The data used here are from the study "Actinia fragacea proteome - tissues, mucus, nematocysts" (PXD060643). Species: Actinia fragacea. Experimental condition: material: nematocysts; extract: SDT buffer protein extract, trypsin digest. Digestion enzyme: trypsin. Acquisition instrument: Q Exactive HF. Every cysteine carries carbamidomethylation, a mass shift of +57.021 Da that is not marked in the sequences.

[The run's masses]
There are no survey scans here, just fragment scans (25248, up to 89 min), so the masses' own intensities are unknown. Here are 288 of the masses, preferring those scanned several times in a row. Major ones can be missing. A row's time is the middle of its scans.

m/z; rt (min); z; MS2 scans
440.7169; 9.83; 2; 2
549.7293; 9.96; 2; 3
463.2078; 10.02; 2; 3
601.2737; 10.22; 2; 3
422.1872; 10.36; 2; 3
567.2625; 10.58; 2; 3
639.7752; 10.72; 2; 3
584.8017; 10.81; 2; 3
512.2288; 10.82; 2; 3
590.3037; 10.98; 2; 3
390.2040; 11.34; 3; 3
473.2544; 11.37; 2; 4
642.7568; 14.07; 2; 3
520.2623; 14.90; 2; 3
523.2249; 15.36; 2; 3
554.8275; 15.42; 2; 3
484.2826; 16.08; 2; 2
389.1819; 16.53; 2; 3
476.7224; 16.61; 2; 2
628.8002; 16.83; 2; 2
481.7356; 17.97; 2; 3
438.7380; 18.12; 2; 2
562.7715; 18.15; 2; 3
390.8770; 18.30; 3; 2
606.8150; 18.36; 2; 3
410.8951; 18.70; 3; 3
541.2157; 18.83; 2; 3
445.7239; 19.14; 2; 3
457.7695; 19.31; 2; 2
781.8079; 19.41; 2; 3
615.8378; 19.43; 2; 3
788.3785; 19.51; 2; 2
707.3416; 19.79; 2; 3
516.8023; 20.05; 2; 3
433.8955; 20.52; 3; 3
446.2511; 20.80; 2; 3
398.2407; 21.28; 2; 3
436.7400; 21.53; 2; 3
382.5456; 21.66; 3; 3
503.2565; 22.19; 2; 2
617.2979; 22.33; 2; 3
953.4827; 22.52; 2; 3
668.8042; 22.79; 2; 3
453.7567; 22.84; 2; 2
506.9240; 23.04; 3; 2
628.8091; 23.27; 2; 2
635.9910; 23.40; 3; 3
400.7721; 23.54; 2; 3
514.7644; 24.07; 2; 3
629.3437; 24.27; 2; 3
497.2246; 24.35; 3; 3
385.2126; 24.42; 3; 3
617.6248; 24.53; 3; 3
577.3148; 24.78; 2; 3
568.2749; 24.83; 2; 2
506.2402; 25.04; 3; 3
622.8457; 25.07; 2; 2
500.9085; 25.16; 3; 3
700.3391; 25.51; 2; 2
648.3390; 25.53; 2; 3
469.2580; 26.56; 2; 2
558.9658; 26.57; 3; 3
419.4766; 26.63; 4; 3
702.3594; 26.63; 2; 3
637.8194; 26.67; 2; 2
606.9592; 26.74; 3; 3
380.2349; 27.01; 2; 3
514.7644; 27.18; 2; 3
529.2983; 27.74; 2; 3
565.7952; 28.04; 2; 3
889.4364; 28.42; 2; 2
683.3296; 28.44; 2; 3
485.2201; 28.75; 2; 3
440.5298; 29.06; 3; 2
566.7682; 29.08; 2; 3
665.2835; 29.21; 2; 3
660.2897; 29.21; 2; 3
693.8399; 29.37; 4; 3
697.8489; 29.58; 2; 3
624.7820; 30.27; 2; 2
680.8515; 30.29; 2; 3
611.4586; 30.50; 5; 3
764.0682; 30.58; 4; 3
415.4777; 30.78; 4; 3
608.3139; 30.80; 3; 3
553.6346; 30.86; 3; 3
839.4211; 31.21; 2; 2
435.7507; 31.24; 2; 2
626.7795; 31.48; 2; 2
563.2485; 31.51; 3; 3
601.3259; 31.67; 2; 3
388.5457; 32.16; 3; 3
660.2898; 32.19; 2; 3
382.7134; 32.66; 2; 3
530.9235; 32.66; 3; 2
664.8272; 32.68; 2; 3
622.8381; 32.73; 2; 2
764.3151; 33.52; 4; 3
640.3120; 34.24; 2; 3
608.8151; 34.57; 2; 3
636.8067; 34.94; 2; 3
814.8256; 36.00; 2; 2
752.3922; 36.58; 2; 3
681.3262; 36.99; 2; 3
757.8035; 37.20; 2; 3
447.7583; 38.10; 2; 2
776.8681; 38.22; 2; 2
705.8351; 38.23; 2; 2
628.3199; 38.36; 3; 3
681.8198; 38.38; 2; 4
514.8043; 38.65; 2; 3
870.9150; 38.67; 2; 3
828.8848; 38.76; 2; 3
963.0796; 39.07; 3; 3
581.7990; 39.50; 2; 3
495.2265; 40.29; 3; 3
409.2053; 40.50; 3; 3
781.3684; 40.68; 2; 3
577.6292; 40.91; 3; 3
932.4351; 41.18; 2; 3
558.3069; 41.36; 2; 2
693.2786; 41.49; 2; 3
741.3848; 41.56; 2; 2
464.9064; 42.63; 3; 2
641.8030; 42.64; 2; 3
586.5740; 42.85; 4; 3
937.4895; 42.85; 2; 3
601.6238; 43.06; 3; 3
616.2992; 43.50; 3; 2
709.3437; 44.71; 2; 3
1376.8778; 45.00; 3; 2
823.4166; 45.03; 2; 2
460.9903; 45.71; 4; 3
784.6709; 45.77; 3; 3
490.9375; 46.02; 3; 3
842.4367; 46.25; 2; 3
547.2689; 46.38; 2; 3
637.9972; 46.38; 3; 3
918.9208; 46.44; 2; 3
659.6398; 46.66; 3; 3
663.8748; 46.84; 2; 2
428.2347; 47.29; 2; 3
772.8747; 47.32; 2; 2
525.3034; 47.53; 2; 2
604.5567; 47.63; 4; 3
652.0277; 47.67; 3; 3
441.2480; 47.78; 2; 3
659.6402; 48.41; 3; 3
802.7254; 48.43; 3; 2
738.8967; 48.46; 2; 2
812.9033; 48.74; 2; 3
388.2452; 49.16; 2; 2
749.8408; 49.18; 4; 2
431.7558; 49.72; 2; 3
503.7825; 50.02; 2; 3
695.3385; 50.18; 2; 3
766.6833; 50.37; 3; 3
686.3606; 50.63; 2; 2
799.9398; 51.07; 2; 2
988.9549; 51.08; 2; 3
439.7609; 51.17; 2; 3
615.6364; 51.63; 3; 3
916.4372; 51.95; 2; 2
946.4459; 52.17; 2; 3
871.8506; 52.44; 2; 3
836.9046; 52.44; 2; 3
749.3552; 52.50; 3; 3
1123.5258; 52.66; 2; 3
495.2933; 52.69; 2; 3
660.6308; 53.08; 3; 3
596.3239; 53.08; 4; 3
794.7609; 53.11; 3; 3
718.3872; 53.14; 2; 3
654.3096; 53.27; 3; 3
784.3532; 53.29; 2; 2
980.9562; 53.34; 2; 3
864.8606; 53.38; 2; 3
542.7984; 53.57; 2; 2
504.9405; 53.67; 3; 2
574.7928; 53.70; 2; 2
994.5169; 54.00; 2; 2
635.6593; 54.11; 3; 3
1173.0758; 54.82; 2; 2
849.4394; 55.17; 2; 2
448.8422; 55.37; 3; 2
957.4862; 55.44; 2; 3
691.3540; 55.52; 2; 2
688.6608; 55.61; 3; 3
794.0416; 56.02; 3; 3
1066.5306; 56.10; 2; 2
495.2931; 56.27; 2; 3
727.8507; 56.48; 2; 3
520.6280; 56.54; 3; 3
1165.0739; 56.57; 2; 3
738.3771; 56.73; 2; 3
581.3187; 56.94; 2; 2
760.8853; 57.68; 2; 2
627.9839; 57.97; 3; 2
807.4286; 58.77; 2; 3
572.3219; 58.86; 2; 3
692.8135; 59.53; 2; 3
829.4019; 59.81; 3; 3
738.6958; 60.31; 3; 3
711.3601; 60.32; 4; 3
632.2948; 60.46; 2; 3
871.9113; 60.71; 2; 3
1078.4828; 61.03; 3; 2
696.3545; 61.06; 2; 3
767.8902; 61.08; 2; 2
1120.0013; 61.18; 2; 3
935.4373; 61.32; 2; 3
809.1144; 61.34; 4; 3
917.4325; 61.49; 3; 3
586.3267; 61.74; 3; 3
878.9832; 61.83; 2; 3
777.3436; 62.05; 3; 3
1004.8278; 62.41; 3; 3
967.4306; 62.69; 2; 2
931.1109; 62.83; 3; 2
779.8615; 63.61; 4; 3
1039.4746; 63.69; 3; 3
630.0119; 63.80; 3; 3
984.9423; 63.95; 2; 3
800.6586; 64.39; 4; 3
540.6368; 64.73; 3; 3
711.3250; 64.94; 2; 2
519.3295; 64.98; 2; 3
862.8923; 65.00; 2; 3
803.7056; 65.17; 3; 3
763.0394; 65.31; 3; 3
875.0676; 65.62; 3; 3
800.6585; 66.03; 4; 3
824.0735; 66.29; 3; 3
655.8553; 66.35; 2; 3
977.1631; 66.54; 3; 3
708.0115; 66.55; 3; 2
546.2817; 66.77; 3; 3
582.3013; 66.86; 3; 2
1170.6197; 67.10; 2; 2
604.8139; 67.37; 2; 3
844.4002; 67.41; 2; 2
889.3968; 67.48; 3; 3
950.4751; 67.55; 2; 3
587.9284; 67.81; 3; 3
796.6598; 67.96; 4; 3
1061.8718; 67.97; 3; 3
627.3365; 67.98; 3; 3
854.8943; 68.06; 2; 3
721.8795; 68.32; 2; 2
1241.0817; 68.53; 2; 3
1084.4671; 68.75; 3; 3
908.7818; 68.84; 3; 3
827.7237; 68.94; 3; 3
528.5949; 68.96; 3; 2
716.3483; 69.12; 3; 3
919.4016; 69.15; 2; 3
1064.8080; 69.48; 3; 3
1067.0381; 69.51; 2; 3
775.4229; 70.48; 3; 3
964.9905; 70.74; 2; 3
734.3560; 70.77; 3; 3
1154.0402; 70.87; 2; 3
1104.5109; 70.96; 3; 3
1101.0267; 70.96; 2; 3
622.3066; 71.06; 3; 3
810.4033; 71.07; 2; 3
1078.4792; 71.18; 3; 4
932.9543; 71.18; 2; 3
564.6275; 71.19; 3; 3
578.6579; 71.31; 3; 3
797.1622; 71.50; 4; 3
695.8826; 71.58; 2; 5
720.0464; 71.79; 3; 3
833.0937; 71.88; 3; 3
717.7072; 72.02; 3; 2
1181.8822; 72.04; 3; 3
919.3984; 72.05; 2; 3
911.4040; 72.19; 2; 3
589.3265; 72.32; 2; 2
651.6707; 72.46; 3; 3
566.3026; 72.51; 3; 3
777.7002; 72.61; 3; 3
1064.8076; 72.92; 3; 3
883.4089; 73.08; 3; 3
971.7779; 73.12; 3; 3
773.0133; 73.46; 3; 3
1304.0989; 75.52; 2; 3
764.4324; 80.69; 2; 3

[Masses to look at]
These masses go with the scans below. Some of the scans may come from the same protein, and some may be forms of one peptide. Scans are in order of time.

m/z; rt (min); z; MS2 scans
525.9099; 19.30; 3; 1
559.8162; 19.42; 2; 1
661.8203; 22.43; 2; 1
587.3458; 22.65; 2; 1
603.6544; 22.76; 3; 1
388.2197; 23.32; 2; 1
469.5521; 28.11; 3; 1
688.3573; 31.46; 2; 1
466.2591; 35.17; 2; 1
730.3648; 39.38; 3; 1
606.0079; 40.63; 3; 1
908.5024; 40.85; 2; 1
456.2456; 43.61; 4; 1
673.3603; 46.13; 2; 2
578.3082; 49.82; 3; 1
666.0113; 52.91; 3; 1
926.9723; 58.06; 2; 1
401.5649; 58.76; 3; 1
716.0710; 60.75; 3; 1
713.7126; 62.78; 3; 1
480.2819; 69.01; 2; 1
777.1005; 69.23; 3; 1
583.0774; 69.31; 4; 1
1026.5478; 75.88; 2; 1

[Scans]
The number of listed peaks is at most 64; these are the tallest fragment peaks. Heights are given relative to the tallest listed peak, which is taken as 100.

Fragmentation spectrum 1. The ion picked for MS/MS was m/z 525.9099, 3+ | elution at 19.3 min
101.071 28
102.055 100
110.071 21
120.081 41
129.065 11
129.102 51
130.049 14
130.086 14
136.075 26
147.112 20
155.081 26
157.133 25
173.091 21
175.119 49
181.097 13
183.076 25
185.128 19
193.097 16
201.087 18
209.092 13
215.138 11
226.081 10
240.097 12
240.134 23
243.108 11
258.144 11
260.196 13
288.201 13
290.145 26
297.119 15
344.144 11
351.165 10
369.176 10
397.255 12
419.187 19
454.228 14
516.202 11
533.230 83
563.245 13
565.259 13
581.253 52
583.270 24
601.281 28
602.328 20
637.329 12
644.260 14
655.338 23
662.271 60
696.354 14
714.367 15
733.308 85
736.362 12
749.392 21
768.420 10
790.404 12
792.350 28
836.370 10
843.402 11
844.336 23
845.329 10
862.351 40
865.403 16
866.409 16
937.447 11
Hits:
1. EKVDEIEAENEDR (high, 99%)
From: Vigilin-like (LOC116290901, A0A6P8HFY0, Actinia tenebrosa)
Ions assigned: 102.055 a1 | 173.091 int EA-CO | 175.119 y1 | 183.076 int EA-H2O | 201.087 int EA | 240.134 b2-H2O | 258.144 b2 | 290.145 y2 | 344.144 int VDE | 419.187 y3 | 454.228 b4-H2O | 516.202 y4-NH3 | 533.230 y4 | 583.270 b5-H2O | 601.281 b5 | 644.260 y5-H2O | 662.271 y5 | 696.354 b6-H2O | 714.367 b6 | 733.308 y6 | 843.402 b7 | 844.336 y7-H2O | 845.329 y7-NH3 | 862.351 y7

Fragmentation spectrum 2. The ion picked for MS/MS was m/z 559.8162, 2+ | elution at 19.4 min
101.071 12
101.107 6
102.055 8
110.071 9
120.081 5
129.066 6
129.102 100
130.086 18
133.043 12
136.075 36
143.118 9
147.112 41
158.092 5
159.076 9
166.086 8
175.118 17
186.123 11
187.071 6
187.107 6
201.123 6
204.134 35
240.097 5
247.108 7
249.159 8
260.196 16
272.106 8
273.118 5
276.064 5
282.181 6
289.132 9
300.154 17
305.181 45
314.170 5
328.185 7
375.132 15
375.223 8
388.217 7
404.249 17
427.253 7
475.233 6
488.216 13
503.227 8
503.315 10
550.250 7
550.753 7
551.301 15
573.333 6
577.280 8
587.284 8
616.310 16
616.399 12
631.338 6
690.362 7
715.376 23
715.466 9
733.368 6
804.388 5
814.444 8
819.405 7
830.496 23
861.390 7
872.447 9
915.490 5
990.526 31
Hits:
1. KCDVIVVTGK (high, 99%)
From: Vigilin-like (LOC116290901, A0A6P8HFY0, Actinia tenebrosa)
Ions assigned: 101.107 a1 | 129.102 y1-H2O | 130.086 y1-NH3 | 133.043 imm. C(cam) | 147.112 y1 | 159.076 int TG | 186.123 y2-H2O | 187.107 y2-NH3 | 201.123 int VT | 204.134 y2 | 272.106 b2-NH3 | 276.064 int CD | 289.132 b2 | 305.181 y3 | 328.185 int DVI | 375.132 int CDV | 404.249 y4 | 427.253 int DVIV | 475.233 a4 | 488.216 int CDVI | 503.227 b4 | 503.315 y5 | 551.301 precursor-NH3^2 | 616.310 b5 | 616.399 y6 | 715.376 b6 | 715.466 y7 | 814.444 b7 | 830.496 y8 | 915.490 b8 | 990.526 y9

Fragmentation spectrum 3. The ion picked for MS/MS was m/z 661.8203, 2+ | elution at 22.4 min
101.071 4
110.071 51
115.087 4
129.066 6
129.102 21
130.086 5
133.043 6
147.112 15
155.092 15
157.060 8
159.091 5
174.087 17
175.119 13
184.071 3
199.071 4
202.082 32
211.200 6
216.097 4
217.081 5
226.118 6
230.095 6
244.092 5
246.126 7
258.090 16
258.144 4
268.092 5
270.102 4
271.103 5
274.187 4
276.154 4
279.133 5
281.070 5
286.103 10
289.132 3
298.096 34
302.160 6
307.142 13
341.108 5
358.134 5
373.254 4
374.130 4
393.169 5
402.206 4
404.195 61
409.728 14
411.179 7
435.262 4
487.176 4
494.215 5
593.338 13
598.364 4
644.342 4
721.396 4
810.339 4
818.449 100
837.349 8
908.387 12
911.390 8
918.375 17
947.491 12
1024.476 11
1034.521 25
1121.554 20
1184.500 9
Hits:
1. NSSSEPQGYVVR (high, 99%)
From: Vigilin-like (LOC116290901, A0A6P8HFY0, Actinia tenebrosa)
Ions assigned: 101.071 imm. Q | 174.087 a2 | 175.119 y1 | 184.071 b2-H2O | 202.082 b2 | 271.103 b3-H2O | 274.187 y2 | 358.134 b4-H2O | 373.254 y3 | 409.728 y7^2 | 487.176 b5-H2O | 593.338 y5 | 644.342 int PQGYVV | 721.396 y6 | 818.449 y7 | 947.491 y8 | 1034.521 y9 | 1121.554 y10

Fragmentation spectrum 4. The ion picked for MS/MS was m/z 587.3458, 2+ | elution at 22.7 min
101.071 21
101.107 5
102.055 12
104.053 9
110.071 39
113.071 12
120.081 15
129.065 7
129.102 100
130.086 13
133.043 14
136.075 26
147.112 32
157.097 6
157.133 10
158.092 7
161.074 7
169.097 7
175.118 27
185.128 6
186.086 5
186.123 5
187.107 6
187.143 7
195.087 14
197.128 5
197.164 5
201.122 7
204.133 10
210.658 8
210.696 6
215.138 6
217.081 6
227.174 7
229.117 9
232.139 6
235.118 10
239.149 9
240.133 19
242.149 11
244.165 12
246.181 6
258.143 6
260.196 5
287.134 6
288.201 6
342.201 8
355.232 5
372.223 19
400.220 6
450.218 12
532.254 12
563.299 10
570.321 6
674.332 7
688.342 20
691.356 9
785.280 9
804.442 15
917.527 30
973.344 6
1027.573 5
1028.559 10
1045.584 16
Hits:
1. KQLLQLSSEK (high, 99%)
From: Vigilin-like (LOC116290901, A0A6P8HFY0, Actinia tenebrosa)
Ions assigned: 101.071 imm. Q | 101.107 a1 | 102.055 imm. E | 129.102 y1-H2O | 130.086 y1-NH3 | 147.112 y1 | 239.149 b2-H2O | 240.133 b2-NH3 | 258.143 y2-H2O | 355.232 int QLL | 450.218 y4 | 563.299 y5 | 674.332 y6-NH3 | 691.356 y6 | 804.442 y7 | 917.527 y8 | 1027.573 b9 | 1028.559 y9-NH3 | 1045.584 y9

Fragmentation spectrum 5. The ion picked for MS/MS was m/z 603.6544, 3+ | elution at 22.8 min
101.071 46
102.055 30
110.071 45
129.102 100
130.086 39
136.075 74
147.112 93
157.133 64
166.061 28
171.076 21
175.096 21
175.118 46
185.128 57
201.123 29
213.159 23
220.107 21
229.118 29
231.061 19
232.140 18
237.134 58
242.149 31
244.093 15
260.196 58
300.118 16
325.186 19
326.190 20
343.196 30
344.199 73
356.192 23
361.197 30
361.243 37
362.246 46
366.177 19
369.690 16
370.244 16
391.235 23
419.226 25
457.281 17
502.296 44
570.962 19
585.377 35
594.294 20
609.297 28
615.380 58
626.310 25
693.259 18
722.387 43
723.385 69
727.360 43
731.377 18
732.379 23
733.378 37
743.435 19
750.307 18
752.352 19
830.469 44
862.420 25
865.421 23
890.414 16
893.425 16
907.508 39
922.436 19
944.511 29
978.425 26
Hits:
1. VHEKEELNSQINQIK (high, 99%)
From: non-specific serine/threonine protein kinase (LOC116305730, A0A6P8IWV1, Actinia tenebrosa)
Ions assigned: 101.071 imm. Q | 102.055 imm. E | 110.071 imm. H | 129.102 y1-H2O | 130.086 y1-NH3 | 147.112 y1 | 237.134 b2 | 260.196 y2 | 356.192 int QIN | 366.177 b3 | 370.244 y3-H2O | 502.296 y4 | 615.380 y5 | 722.387 y12^2 | 743.435 y6 | 752.352 b6 | 830.469 y7 | 944.511 y8

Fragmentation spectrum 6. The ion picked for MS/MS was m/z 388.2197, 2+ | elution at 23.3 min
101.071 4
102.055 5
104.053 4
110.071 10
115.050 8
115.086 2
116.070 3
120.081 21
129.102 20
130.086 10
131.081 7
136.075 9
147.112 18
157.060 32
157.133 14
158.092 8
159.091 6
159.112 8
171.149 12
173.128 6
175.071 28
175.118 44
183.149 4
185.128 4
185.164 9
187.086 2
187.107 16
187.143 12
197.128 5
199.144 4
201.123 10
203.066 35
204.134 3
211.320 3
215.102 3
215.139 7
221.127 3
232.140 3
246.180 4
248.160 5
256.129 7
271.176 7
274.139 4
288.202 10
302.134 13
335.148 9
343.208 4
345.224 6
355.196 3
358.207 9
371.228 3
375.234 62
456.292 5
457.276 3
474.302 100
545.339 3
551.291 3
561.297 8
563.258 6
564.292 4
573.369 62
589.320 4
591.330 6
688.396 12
Hits:
1. SDVVSLR (high, 99%)
From: Vigilin-like (LOC116290901, A0A6P8HFY0, Actinia tenebrosa)
Ions assigned: 158.092 y1-NH3 | 159.112 int VS-CO | 171.149 int VV-CO | 173.128 int SL-CO | 175.071 a2 | 175.118 y1 | 187.107 int VS | 199.144 int VV | 201.123 int SL | 203.066 b2 | 215.102 int DV | 271.176 y2-NH3 | 274.139 a3 | 288.202 y2 | 302.134 b3 | 358.207 y3-NH3 | 375.234 y3 | 456.292 y4-H2O | 457.276 y4-NH3 | 474.302 y4 | 573.369 y5 | 688.396 y6

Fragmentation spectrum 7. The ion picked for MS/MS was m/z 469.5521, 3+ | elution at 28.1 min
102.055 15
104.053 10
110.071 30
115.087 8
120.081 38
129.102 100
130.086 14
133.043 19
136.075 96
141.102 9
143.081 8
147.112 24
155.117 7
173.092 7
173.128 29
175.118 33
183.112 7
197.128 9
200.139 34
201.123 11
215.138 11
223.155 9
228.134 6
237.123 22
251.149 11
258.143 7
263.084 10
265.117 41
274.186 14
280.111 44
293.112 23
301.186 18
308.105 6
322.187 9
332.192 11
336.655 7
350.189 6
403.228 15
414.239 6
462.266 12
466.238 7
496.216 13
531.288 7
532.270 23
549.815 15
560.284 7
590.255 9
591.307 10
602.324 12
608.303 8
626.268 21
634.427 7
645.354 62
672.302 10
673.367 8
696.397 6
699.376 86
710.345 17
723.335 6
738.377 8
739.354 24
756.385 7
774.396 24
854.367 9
Hits:
1. NLSTHMDFEGQK (fairly high, 95%)
From: Signal peptidase complex subunit 1 (LOC116293901, A0A6P8HXE3, Actinia tenebrosa)
Ions assigned: 102.055 imm. E | 104.053 imm. M | 110.071 imm. H | 120.081 imm. F | 129.102 y1-H2O | 130.086 y1-NH3 | 147.112 y1 | 200.139 a2 | 228.134 b2 | 258.143 y2-NH3 | 332.192 y3 | 496.216 y8^2 | 590.255 y10^2 | 608.303 y5 | 723.335 y6 | 854.367 y7

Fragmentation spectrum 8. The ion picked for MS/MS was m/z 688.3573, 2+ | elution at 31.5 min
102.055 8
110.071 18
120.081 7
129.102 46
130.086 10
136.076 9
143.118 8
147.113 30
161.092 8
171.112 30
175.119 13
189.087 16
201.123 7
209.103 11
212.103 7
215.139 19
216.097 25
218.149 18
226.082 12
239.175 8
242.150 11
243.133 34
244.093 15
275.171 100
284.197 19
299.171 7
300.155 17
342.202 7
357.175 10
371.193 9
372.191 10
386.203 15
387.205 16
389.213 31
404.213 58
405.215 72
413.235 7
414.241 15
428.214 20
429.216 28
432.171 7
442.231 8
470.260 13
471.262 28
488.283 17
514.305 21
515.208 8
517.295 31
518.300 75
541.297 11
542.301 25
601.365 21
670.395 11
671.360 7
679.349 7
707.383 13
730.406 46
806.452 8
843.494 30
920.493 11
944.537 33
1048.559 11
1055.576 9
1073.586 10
Hits:
1. TSNETIELVNQK (high, 99%)
From: non-specific serine/threonine protein kinase (LOC116305730, A0A6P8IWV1, Actinia tenebrosa)
Ions assigned: 102.055 imm. E | 129.102 y1-H2O | 130.086 y1-NH3 | 147.113 y1 | 161.092 a2 | 189.087 b2 | 275.171 y2 | 342.202 int ELV | 372.191 y3-NH3 | 389.213 y3 | 432.171 b4 | 488.283 y4 | 515.208 b5-H2O | 601.365 y5 | 679.349 precursor-H2O^2 | 730.406 y6 | 843.494 y7 | 944.537 y8 | 1055.576 y9-H2O | 1073.586 y9

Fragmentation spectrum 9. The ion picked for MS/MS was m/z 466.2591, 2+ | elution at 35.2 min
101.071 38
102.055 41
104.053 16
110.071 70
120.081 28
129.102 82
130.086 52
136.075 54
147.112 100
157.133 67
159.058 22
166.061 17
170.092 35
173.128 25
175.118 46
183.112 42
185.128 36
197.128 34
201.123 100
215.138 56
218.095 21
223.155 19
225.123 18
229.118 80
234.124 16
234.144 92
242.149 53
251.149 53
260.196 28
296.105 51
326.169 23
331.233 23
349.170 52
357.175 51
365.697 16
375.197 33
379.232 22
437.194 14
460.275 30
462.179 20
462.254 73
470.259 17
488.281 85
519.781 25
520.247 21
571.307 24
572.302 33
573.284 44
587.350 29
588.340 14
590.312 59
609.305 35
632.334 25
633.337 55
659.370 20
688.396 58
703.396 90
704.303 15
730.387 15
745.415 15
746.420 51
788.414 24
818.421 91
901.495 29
Hits:
1. LDIQIDSK (high, 99%)
From: Vigilin-like (LOC116290901, A0A6P8HFY0, Actinia tenebrosa)
Ions assigned: 101.071 imm. Q | 129.102 y1-H2O | 130.086 y1-NH3 | 147.112 y1 | 201.123 a2 | 229.118 b2 | 234.144 y2 | 349.170 y3 | 357.175 int DIQ | 462.254 y4 | 470.259 b4 | 572.302 y5-H2O | 573.284 y5-NH3 | 590.312 y5 | 703.396 y6 | 818.421 y7

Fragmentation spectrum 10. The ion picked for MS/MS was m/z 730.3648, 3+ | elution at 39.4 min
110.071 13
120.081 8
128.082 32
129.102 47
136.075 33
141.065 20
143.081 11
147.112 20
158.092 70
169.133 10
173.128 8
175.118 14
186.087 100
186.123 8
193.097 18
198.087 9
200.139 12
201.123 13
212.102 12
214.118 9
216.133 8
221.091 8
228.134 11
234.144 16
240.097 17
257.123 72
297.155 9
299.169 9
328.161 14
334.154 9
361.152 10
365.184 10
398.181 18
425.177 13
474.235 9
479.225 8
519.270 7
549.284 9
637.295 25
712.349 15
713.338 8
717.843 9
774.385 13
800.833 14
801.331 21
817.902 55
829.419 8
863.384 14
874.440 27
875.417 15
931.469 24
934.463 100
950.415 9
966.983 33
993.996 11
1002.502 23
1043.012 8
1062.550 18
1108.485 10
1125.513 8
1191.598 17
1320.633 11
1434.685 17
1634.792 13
Hits: not identified

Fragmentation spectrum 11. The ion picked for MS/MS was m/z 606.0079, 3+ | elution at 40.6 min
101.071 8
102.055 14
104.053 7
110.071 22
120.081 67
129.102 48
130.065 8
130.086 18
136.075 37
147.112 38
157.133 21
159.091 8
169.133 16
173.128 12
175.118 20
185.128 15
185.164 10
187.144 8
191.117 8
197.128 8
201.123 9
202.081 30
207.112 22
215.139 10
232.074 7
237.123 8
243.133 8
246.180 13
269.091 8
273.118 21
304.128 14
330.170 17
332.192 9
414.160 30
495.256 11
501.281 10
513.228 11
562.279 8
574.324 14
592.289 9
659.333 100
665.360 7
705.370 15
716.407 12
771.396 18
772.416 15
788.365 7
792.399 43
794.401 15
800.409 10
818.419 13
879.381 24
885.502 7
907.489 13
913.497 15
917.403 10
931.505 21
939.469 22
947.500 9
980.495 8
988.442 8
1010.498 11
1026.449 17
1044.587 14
Hits:
1. IKTETGTSILIPSNDVK (fairly high, 90%)
From: Vigilin-like (LOC116290901, A0A6P8HFY0, Actinia tenebrosa)
Ions assigned: 102.055 imm. E | 129.102 y1-H2O | 130.086 y1-NH3 | 147.112 y1 | 246.180 y2 | 330.170 y6^2 | 414.160 int PSND | 513.228 int PSNDV | 562.279 y5 | 659.333 y6 | 772.416 y7 | 800.409 b8-H2O | 818.419 b8 | 885.502 y8 | 913.497 b9-H2O | 931.505 b9 | 1044.587 b10
Apparently also in the isolation window: RPNFDSAEALSKPWAK [z=3] - 501.281 y4 | 716.407 y6 | 788.365 b7 | 917.403 b8 | 988.442 b9

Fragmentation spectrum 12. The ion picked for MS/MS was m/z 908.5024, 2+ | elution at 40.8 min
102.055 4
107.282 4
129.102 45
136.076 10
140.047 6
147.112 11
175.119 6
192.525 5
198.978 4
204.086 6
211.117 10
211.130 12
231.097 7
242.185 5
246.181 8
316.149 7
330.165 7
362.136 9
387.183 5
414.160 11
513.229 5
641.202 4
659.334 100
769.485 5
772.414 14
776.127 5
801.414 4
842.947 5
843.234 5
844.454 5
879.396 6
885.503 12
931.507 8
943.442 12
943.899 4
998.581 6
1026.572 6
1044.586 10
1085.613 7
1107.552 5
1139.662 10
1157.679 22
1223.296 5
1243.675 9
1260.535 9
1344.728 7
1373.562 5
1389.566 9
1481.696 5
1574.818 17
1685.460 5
Same neutral mass as scan 11, at another charge and at about the same time. Shared peaks include that scan's b9, b10, y1, y2, y6, y7 and y8.
Hits:
1. IKTETGTSILIPSNDVK (high, 99%)
From: Vigilin-like (LOC116290901, A0A6P8HFY0, Actinia tenebrosa)
Ions assigned: 102.055 imm. E | 129.102 y1-H2O | 147.112 y1 | 231.097 int TE | 242.185 b2 | 246.181 y2 | 414.160 int PSND | 513.229 int PSNDV | 659.334 y6 | 772.414 y7 | 842.947 y16-H2O^2 | 885.503 y8 | 931.507 b9 | 998.581 y9 | 1026.572 b10-H2O | 1044.586 b10 | 1085.613 y10 | 1139.662 b11-H2O | 1157.679 b11 | 1243.675 y12 | 1344.728 y13 | 1574.818 y15

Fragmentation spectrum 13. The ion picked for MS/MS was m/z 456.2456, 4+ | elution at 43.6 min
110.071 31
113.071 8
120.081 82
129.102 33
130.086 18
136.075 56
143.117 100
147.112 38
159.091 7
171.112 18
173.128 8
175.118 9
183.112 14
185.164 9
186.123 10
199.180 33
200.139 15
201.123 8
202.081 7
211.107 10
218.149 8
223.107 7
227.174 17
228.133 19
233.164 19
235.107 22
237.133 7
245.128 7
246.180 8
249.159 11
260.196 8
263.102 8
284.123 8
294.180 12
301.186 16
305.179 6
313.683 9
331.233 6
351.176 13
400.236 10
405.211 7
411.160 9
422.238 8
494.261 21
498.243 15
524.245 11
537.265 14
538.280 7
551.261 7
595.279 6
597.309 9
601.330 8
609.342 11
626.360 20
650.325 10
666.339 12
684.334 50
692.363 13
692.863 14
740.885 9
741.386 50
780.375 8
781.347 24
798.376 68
Hits:
1. GLNVHFVSNIDGTHIAK (fairly high, 90%)
From: Glucose-6-phosphate isomerase (LOC116289815, A0A6P8HIW4, Actinia tenebrosa)
Ions assigned: 110.071 imm. H | 120.081 imm. F | 129.102 y1-H2O | 130.086 y1-NH3 | 143.117 a2 | 147.112 y1 | 171.112 b2 | 200.139 y2-H2O | 201.123 y2-NH3 | 218.149 y2 | 313.683 y6^2 | 331.233 y3 | 351.176 int NVH | 411.160 int DGTH | 498.243 int NVHF | 626.360 y6 | 741.386 y7

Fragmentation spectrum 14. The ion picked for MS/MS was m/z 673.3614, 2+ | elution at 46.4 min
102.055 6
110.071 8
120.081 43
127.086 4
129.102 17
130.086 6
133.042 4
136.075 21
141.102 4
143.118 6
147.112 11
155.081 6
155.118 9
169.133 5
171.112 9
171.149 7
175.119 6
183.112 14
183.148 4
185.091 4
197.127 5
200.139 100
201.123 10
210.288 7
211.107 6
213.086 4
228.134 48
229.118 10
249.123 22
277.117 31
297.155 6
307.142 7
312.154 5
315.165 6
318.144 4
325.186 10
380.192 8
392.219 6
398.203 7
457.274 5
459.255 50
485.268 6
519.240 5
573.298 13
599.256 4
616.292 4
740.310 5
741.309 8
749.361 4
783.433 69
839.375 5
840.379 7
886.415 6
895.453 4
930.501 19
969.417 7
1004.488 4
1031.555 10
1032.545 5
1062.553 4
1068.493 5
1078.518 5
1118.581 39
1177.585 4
Hits:
1. NISTFPLNPGGTK (high, 99%)
From: Arginine kinase-like (LOC116308988, A0A6P8J6I9, Actinia tenebrosa)
Ions assigned: 120.081 imm. F | 127.086 int PG-CO | 129.102 y1-H2O | 130.086 y1-NH3 | 147.112 y1 | 155.081 int PG | 183.112 int IS-H2O | 200.139 a2 | 201.123 int IS | 211.107 b2-NH3 | 228.134 b2 | 249.123 int TF | 297.155 b3-H2O | 315.165 b3 | 325.186 int PLN | 392.219 y8^2 | 398.203 b4-H2O | 459.255 y5 | 573.298 y6 | 783.433 y8 | 930.501 y9 | 1031.555 y10 | 1118.581 y11

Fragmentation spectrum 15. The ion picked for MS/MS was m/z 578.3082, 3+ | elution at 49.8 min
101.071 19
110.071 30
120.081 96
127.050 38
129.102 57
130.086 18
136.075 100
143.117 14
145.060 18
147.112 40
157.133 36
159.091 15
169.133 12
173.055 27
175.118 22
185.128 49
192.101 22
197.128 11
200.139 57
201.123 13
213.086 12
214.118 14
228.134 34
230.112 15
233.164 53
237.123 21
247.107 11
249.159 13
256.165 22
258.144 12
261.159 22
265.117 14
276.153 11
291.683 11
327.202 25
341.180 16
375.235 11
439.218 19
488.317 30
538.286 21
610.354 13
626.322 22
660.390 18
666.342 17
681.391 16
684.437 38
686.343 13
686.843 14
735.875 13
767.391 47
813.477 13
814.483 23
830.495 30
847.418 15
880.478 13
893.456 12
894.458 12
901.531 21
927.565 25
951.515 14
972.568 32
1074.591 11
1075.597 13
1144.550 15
Hits:
1. GDPDKLGVALTQVYEK (high, 99%)
From: Vigilin-like (LOC116290901, A0A6P8HFY0, Actinia tenebrosa)
Ions assigned: 101.071 imm. Q | 129.102 y1-H2O | 130.086 y1-NH3 | 136.075 imm. Y | 145.060 a2 | 147.112 y1 | 173.055 b2 | 228.134 int GVA | 258.144 y2-H2O | 276.153 y2 | 341.180 int PDK | 439.218 y3 | 538.286 y4 | 610.354 int PDKLGV | 666.342 y5 | 767.391 y6 | 880.478 y7 | 951.515 y8

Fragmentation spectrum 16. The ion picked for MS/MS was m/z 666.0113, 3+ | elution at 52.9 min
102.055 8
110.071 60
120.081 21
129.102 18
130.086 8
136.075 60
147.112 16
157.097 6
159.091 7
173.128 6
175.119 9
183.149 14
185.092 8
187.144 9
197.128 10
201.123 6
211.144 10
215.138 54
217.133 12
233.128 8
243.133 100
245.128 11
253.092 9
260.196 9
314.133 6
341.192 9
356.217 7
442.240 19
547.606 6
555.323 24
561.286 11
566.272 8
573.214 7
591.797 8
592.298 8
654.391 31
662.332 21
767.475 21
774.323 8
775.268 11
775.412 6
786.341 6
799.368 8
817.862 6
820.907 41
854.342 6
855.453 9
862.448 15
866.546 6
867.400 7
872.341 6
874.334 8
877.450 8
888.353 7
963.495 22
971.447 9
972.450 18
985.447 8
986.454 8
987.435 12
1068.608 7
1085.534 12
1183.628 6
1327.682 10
Hits:
1. IELPSEGSDSDVIVITGHK (high, 99%)
From: Vigilin-like (LOC116290901, A0A6P8HFY0, Actinia tenebrosa)
Ions assigned: 102.055 imm. E | 110.071 imm. H | 129.102 y1-H2O | 130.086 y1-NH3 | 147.112 y1 | 157.097 int PS-CO | 183.149 int LP-CO | 185.092 int PS | 211.144 int LP | 215.138 a2 | 243.133 b2 | 314.133 int PSE | 341.192 y3 | 356.217 b3 | 442.240 y4 | 547.606 y16^3 | 555.323 y5 | 573.214 int PSEGSD | 654.391 y6 | 767.475 y7 | 820.907 y16^2 | 866.546 y8 | 877.450 y17^2 | 1068.608 y10 | 1183.628 y11 | 1327.682 y13

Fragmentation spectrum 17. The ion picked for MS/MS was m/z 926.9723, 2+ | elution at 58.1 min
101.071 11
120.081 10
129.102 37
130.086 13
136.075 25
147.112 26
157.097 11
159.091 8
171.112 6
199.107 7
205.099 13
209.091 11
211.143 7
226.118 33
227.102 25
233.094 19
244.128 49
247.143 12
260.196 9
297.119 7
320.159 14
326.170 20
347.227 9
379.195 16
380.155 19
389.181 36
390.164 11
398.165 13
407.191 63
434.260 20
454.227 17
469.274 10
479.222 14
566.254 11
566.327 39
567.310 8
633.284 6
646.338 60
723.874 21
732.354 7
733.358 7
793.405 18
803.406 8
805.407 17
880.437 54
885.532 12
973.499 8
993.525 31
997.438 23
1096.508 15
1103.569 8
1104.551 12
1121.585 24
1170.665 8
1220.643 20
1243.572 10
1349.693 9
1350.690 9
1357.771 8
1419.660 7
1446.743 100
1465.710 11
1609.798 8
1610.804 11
Hits:
1. DKYPEVQISFPDSSLK (high, 99%)
From: Vigilin-like (LOC116290901, A0A6P8HFY0, Actinia tenebrosa)
Ions assigned: 101.071 imm. Q | 120.081 imm. F | 129.102 y1-H2O | 130.086 y1-NH3 | 136.075 imm. Y | 147.112 y1 | 226.118 b2-H2O | 227.102 b2-NH3 | 244.128 b2 | 260.196 y2 | 326.170 int PEV | 347.227 y3 | 379.195 a3 | 389.181 b3-H2O | 390.164 b3-NH3 | 407.191 b3 | 434.260 y4 | 454.227 int PEVQ | 567.310 int PEVQI | 633.284 b5 | 646.338 y6 | 723.874 y13^2 | 732.354 b6 | 793.405 y7 | 805.407 y14^2 | 880.437 y8 | 973.499 b8 | 993.525 y9 | 1103.569 y10-H2O | 1104.551 y10-NH3 | 1121.585 y10 | 1220.643 y11 | 1349.693 y12 | 1350.690 y12 iso1 | 1419.660 b12 | 1446.743 y13 | 1609.798 y14 | 1610.804 y14 iso1

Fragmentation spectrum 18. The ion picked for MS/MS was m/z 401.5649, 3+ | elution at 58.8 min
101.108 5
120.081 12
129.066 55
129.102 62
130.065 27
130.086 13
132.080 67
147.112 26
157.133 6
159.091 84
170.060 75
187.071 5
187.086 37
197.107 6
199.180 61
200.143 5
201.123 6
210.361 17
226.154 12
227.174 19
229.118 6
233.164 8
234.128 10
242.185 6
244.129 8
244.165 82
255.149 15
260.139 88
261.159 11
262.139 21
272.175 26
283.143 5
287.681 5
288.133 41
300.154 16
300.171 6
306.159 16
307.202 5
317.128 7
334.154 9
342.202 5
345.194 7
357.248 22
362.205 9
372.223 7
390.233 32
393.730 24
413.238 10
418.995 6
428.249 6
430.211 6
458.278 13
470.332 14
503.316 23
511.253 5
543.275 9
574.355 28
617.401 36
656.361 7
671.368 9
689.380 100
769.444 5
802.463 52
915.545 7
Hits:
1. TWLLDALKDK (high, 99%)
From: Glucose-6-phosphate isomerase (LOC116289815, A0A6P8HIW4, Actinia tenebrosa)
Ions assigned: 101.108 imm. K | 129.102 y1-H2O | 130.086 y1-NH3 | 147.112 y1 | 159.091 imm. W | 244.129 y2-H2O | 260.139 a2 | 262.139 y2 | 287.681 y5^2 | 288.133 b2 | 300.154 int LDA | 342.202 int LLD | 345.194 y6^2 | 372.223 y3-H2O | 390.233 y3 | 413.238 int LLDA | 428.249 int DALK | 458.278 y8^2 | 503.316 y4 | 574.355 y5 | 671.368 y6-H2O | 689.380 y6 | 802.463 y7 | 915.545 y8

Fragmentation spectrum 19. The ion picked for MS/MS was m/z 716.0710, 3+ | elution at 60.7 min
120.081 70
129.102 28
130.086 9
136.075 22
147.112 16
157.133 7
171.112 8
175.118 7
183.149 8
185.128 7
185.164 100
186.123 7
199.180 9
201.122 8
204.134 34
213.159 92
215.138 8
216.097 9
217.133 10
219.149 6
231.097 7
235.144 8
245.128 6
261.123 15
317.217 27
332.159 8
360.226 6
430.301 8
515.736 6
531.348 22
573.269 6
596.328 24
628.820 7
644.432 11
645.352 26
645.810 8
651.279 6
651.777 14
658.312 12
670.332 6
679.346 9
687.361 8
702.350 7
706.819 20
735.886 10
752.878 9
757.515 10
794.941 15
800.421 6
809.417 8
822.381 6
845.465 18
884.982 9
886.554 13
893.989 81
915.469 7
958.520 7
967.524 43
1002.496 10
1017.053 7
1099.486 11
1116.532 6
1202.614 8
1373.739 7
Hits:
1. IVFPTSKDEDKELITIIGK (high, 99%)
From: Vigilin-like (LOC116290901, A0A6P8HFY0, Actinia tenebrosa)
Ions assigned: 120.081 imm. F | 129.102 y1-H2O | 130.086 y1-NH3 | 147.112 y1 | 171.112 int IG | 185.164 a2 | 186.123 y2-H2O | 204.134 y2 | 213.159 b2 | 215.138 int IT | 217.133 int FP-CO | 245.128 int FP | 317.217 y3 | 360.226 b3 | 430.301 y4 | 531.348 y5 | 596.328 y16^3 | 644.432 y6 | 645.352 b6 | 757.515 y7 | 794.941 y14^2 | 845.465 y15^2 | 884.982 y16-H2O^2 | 886.554 y8 | 893.989 y16^2 | 958.520 y17-H2O^2 | 967.524 y17^2 | 1017.053 y18^2 | 1373.739 y12

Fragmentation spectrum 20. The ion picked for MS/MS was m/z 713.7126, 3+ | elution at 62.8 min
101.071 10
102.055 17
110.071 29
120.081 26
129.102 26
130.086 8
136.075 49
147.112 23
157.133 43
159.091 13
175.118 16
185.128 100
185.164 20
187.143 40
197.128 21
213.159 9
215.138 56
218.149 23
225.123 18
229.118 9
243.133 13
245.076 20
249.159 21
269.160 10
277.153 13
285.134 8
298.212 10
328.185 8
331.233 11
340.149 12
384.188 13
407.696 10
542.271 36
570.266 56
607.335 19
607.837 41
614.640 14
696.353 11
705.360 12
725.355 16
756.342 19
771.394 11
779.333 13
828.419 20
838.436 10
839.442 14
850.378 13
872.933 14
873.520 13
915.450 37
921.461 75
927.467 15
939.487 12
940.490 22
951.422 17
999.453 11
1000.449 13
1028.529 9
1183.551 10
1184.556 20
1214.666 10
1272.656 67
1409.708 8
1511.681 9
Hits:
1. LAIPSTFHPFISGPNNDIAK (high, 99%)
From: Vigilin-like (LOC116290901, A0A6P8HFY0, Actinia tenebrosa)
Ions assigned: 110.071 imm. H | 120.081 imm. F | 129.102 y1-H2O | 130.086 y1-NH3 | 147.112 y1 | 157.133 a2 | 185.128 b2 | 218.149 y2 | 229.118 int DI | 285.134 int FH | 298.212 b3 | 331.233 y3 | 570.266 int PSTFH | 614.640 y17^3 | 696.353 y13-H2O^2 | 705.360 y13^2 | 771.394 y7 | 828.419 y8 | 838.436 b16-H2O^2 | 872.933 y16^2 | 915.450 y9 | 921.461 y17^2 | 1028.529 y10 | 1272.656 y12 | 1409.708 y13

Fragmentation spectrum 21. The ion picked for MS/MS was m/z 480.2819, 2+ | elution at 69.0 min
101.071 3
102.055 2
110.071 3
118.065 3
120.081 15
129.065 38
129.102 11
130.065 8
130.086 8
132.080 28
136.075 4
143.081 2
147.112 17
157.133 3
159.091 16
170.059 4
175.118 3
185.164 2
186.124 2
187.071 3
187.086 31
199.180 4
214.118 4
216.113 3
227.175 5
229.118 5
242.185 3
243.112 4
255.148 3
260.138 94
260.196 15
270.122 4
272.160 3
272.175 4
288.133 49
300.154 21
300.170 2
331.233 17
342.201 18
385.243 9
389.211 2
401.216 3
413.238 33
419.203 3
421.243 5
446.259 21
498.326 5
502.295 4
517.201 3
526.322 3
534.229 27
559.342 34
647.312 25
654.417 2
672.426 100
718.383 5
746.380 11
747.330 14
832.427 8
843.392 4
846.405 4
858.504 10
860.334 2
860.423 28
Against scan 18, the neutral mass is about 243.12 Da lighter. The peaks in common include scan 18's b2 and y1. Moved by the same mass: that scan's y4 to 260.196 (y2 here), y5 to 331.233 (y3 here), y6 to 446.259 (y4 here), y7 to 559.342 (y5 here), y8 to 672.426 (y6 here).
Hits:
1. TWLLDALK (high, 99%)
From: Glucose-6-phosphate isomerase (LOC116289815, A0A6P8HIW4, Actinia tenebrosa)
Ions assigned: 129.102 y1-H2O | 130.086 y1-NH3 | 147.112 y1 | 159.091 imm. W | 187.071 int DA | 199.180 int LL-CO | 227.175 int LL | 229.118 int LD | 242.185 y2-H2O | 260.138 a2 | 260.196 y2 | 270.122 b2-H2O | 272.175 int WL-CO | 288.133 b2 | 300.154 int LDA | 300.170 int WL | 331.233 y3 | 342.201 int LLD | 401.216 b3 | 413.238 int LLDA | 421.243 y7-NH3^2 | 446.259 y4 | 559.342 y5 | 654.417 y6-H2O | 672.426 y6 | 858.504 y7

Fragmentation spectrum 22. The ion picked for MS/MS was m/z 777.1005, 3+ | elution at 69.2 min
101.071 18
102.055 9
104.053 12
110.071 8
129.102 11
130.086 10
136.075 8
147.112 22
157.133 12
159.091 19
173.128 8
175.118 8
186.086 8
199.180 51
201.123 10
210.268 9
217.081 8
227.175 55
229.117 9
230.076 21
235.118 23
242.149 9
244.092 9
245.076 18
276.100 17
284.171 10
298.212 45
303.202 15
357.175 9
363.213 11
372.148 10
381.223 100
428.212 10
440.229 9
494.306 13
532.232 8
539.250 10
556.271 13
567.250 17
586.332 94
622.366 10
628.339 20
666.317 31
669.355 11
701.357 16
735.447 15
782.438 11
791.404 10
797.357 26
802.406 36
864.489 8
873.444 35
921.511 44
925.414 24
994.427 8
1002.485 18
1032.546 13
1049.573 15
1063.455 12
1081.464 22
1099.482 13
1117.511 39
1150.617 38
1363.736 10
Hits:
1. ILAIQNELANVTQGEIQIPHK (high, 99%)
From: Vigilin-like (LOC116290901, A0A6P8HFY0, Actinia tenebrosa)
Ions assigned: 101.071 imm. Q | 102.055 imm. E | 110.071 imm. H | 129.102 y1-H2O | 130.086 y1-NH3 | 147.112 y1 | 199.180 a2 | 227.175 b2 | 284.171 y2 | 298.212 b3 | 357.175 int NEL | 363.213 y3-H2O | 372.148 int QNE | 381.223 y3 | 428.212 int NELA | 494.306 y4 | 622.366 y5 | 735.447 y6 | 782.438 b7 | 864.489 y7 | 921.511 y8 | 1032.546 y9-NH3 | 1049.573 y9 | 1150.617 y10 | 1363.736 y12
Apparently also in the isolation window: DNISHVMQSSLDEATDPWGVK [z=3] - 230.076 b2 | 303.202 y3 | 567.250 b5 | 586.332 y5 | 666.317 b6 | 701.357 y6 | 797.357 b7 | 802.406 y7 | 873.444 y8 | 925.414 b8 | 1002.485 y9 | 1099.482 b10 | 1117.511 y10

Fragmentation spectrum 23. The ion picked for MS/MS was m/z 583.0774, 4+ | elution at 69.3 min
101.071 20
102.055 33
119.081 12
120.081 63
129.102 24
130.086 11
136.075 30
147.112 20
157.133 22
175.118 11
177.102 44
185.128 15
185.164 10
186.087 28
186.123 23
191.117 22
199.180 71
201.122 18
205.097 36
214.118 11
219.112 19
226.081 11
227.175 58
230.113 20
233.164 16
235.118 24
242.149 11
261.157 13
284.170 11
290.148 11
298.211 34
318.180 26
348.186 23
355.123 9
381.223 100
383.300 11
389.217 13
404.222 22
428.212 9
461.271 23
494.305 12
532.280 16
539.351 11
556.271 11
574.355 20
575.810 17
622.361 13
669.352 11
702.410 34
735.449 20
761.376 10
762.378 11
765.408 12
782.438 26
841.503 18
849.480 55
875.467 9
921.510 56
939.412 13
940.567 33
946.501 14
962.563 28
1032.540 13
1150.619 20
Same neutral mass as scan 22, at another charge and at about the same time. Shared peaks include that scan's y1, y2, y3, y4, y5, y6, y8 and y10.
Hits:
1. ILAIQNELANVTQGEIQIPHK (high, 99%)
From: Vigilin-like (LOC116290901, A0A6P8HFY0, Actinia tenebrosa)
Ions assigned: 101.071 imm. Q | 102.055 imm. E | 129.102 y1-H2O | 130.086 y1-NH3 | 147.112 y1 | 191.117 y3^2 | 199.180 a2 | 227.175 b2 | 284.170 y2 | 298.211 b3 | 381.223 y3 | 428.212 int NELA | 494.305 y4 | 539.351 b5 | 575.810 y10^2 | 622.361 y5 | 735.449 y6 | 765.408 b7-NH3 | 782.438 b7 | 921.510 y8 | 1032.540 y9-NH3 | 1150.619 y10

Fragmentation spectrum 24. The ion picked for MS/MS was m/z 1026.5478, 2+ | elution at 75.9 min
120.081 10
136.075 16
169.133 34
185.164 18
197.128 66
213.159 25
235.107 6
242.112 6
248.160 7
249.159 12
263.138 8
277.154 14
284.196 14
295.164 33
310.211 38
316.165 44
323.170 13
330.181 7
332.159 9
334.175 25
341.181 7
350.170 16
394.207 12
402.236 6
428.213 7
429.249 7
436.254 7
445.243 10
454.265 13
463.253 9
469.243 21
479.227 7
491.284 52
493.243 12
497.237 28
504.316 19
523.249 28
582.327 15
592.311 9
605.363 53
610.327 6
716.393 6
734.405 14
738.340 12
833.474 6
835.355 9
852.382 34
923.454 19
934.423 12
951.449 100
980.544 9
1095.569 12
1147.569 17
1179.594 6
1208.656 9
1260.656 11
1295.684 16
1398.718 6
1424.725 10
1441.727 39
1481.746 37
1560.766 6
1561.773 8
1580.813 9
Hits:
1. LNAELIASNYMVEVPIFK selected as M+1 (low, 45%)
2. LNAELIASN(+0.98)YMVEVPIFK (very low, 5%)
3. something unlisted (low, 50%)
From: Vigilin-like (LOC116290901, A0A6P8HFY0, Actinia tenebrosa), if the peptide is right
Ions assigned, assuming the first: 120.081 imm. F | 136.075 imm. Y | 277.154 y2-NH3 | 428.213 b4 | 504.316 y4

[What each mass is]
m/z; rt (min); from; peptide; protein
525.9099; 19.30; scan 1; EKVDEIEAENEDR; Vigilin-like (A0A6P8HFY0)
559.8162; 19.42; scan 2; KCDVIVVTGK; Vigilin-like (A0A6P8HFY0)
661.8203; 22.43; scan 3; NSSSEPQGYVVR; Vigilin-like (A0A6P8HFY0)
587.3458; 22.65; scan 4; KQLLQLSSEK; Vigilin-like (A0A6P8HFY0)
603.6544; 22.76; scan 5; VHEKEELNSQINQIK; non-specific serine/threonine protein kinase (A0A6P8IWV1)
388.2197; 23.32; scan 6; SDVVSLR; Vigilin-like (A0A6P8HFY0)
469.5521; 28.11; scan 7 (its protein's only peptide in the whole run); NLSTHMDFEGQK; Signal peptidase complex subunit 1 (A0A6P8HXE3) (rests on one peptide)
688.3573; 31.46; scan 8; TSNETIELVNQK; non-specific serine/threonine protein kinase (A0A6P8IWV1)
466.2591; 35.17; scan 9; LDIQIDSK; Vigilin-like (A0A6P8HFY0)
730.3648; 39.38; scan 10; unlabelled; -
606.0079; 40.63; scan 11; IKTETGTSILIPSNDVK; Vigilin-like (A0A6P8HFY0)
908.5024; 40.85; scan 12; IKTETGTSILIPSNDVK; Vigilin-like (A0A6P8HFY0)
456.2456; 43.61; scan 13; GLNVHFVSNIDGTHIAK; Glucose-6-phosphate isomerase (A0A6P8HIW4)
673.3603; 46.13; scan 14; NISTFPLNPGGTK; Arginine kinase-like (A0A6P8J6I9)
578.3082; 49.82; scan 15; GDPDKLGVALTQVYEK; Vigilin-like (A0A6P8HFY0)
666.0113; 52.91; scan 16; IELPSEGSDSDVIVITGHK; Vigilin-like (A0A6P8HFY0)
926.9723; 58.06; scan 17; DKYPEVQISFPDSSLK; Vigilin-like (A0A6P8HFY0)
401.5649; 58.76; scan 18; TWLLDALKDK; Glucose-6-phosphate isomerase (A0A6P8HIW4)
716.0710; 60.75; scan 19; IVFPTSKDEDKELITIIGK; Vigilin-like (A0A6P8HFY0)
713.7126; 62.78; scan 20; LAIPSTFHPFISGPNNDIAK; Vigilin-like (A0A6P8HFY0)
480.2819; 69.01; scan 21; TWLLDALK; Glucose-6-phosphate isomerase (A0A6P8HIW4)
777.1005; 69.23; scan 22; ILAIQNELANVTQGEIQIPHK; Vigilin-like (A0A6P8HFY0)
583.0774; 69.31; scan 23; ILAIQNELANVTQGEIQIPHK; Vigilin-like (A0A6P8HFY0)
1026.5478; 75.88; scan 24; LNAELIASNYMVEVPIFK selected as M+1 (only a guess); Vigilin-like (A0A6P8HFY0), if the peptide is right

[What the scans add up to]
- Scans 1, 2, 3, 4, 6, 9, 11, 12, 15, 16, 17, 19, 20, 22 and 23: 13 peptides of Vigilin-like (LOC116290901, A0A6P8HFY0, Actinia tenebrosa). These scans cover residues 240-259, 358-373, 474-490, 548-570, 628-646, 656-676, 727-736, 774-792, 950-959, 1039-1051, 1058-1065 and 1222-1233 of its 1288 residues. Scan 24 may belong here too.
- Scans 5 and 8: 2 peptides of non-specific serine/threonine protein kinase (LOC116305730, A0A6P8IWV1, Actinia tenebrosa). These scans cover residues 425-436 and 978-992 of its 1397 residues.
- Scans 13, 18 and 21: 3 peptides of Glucose-6-phosphate isomerase (LOC116289815, A0A6P8HIW4, Actinia tenebrosa). These scans cover residues 190-206 and 239-248 of its 565 residues.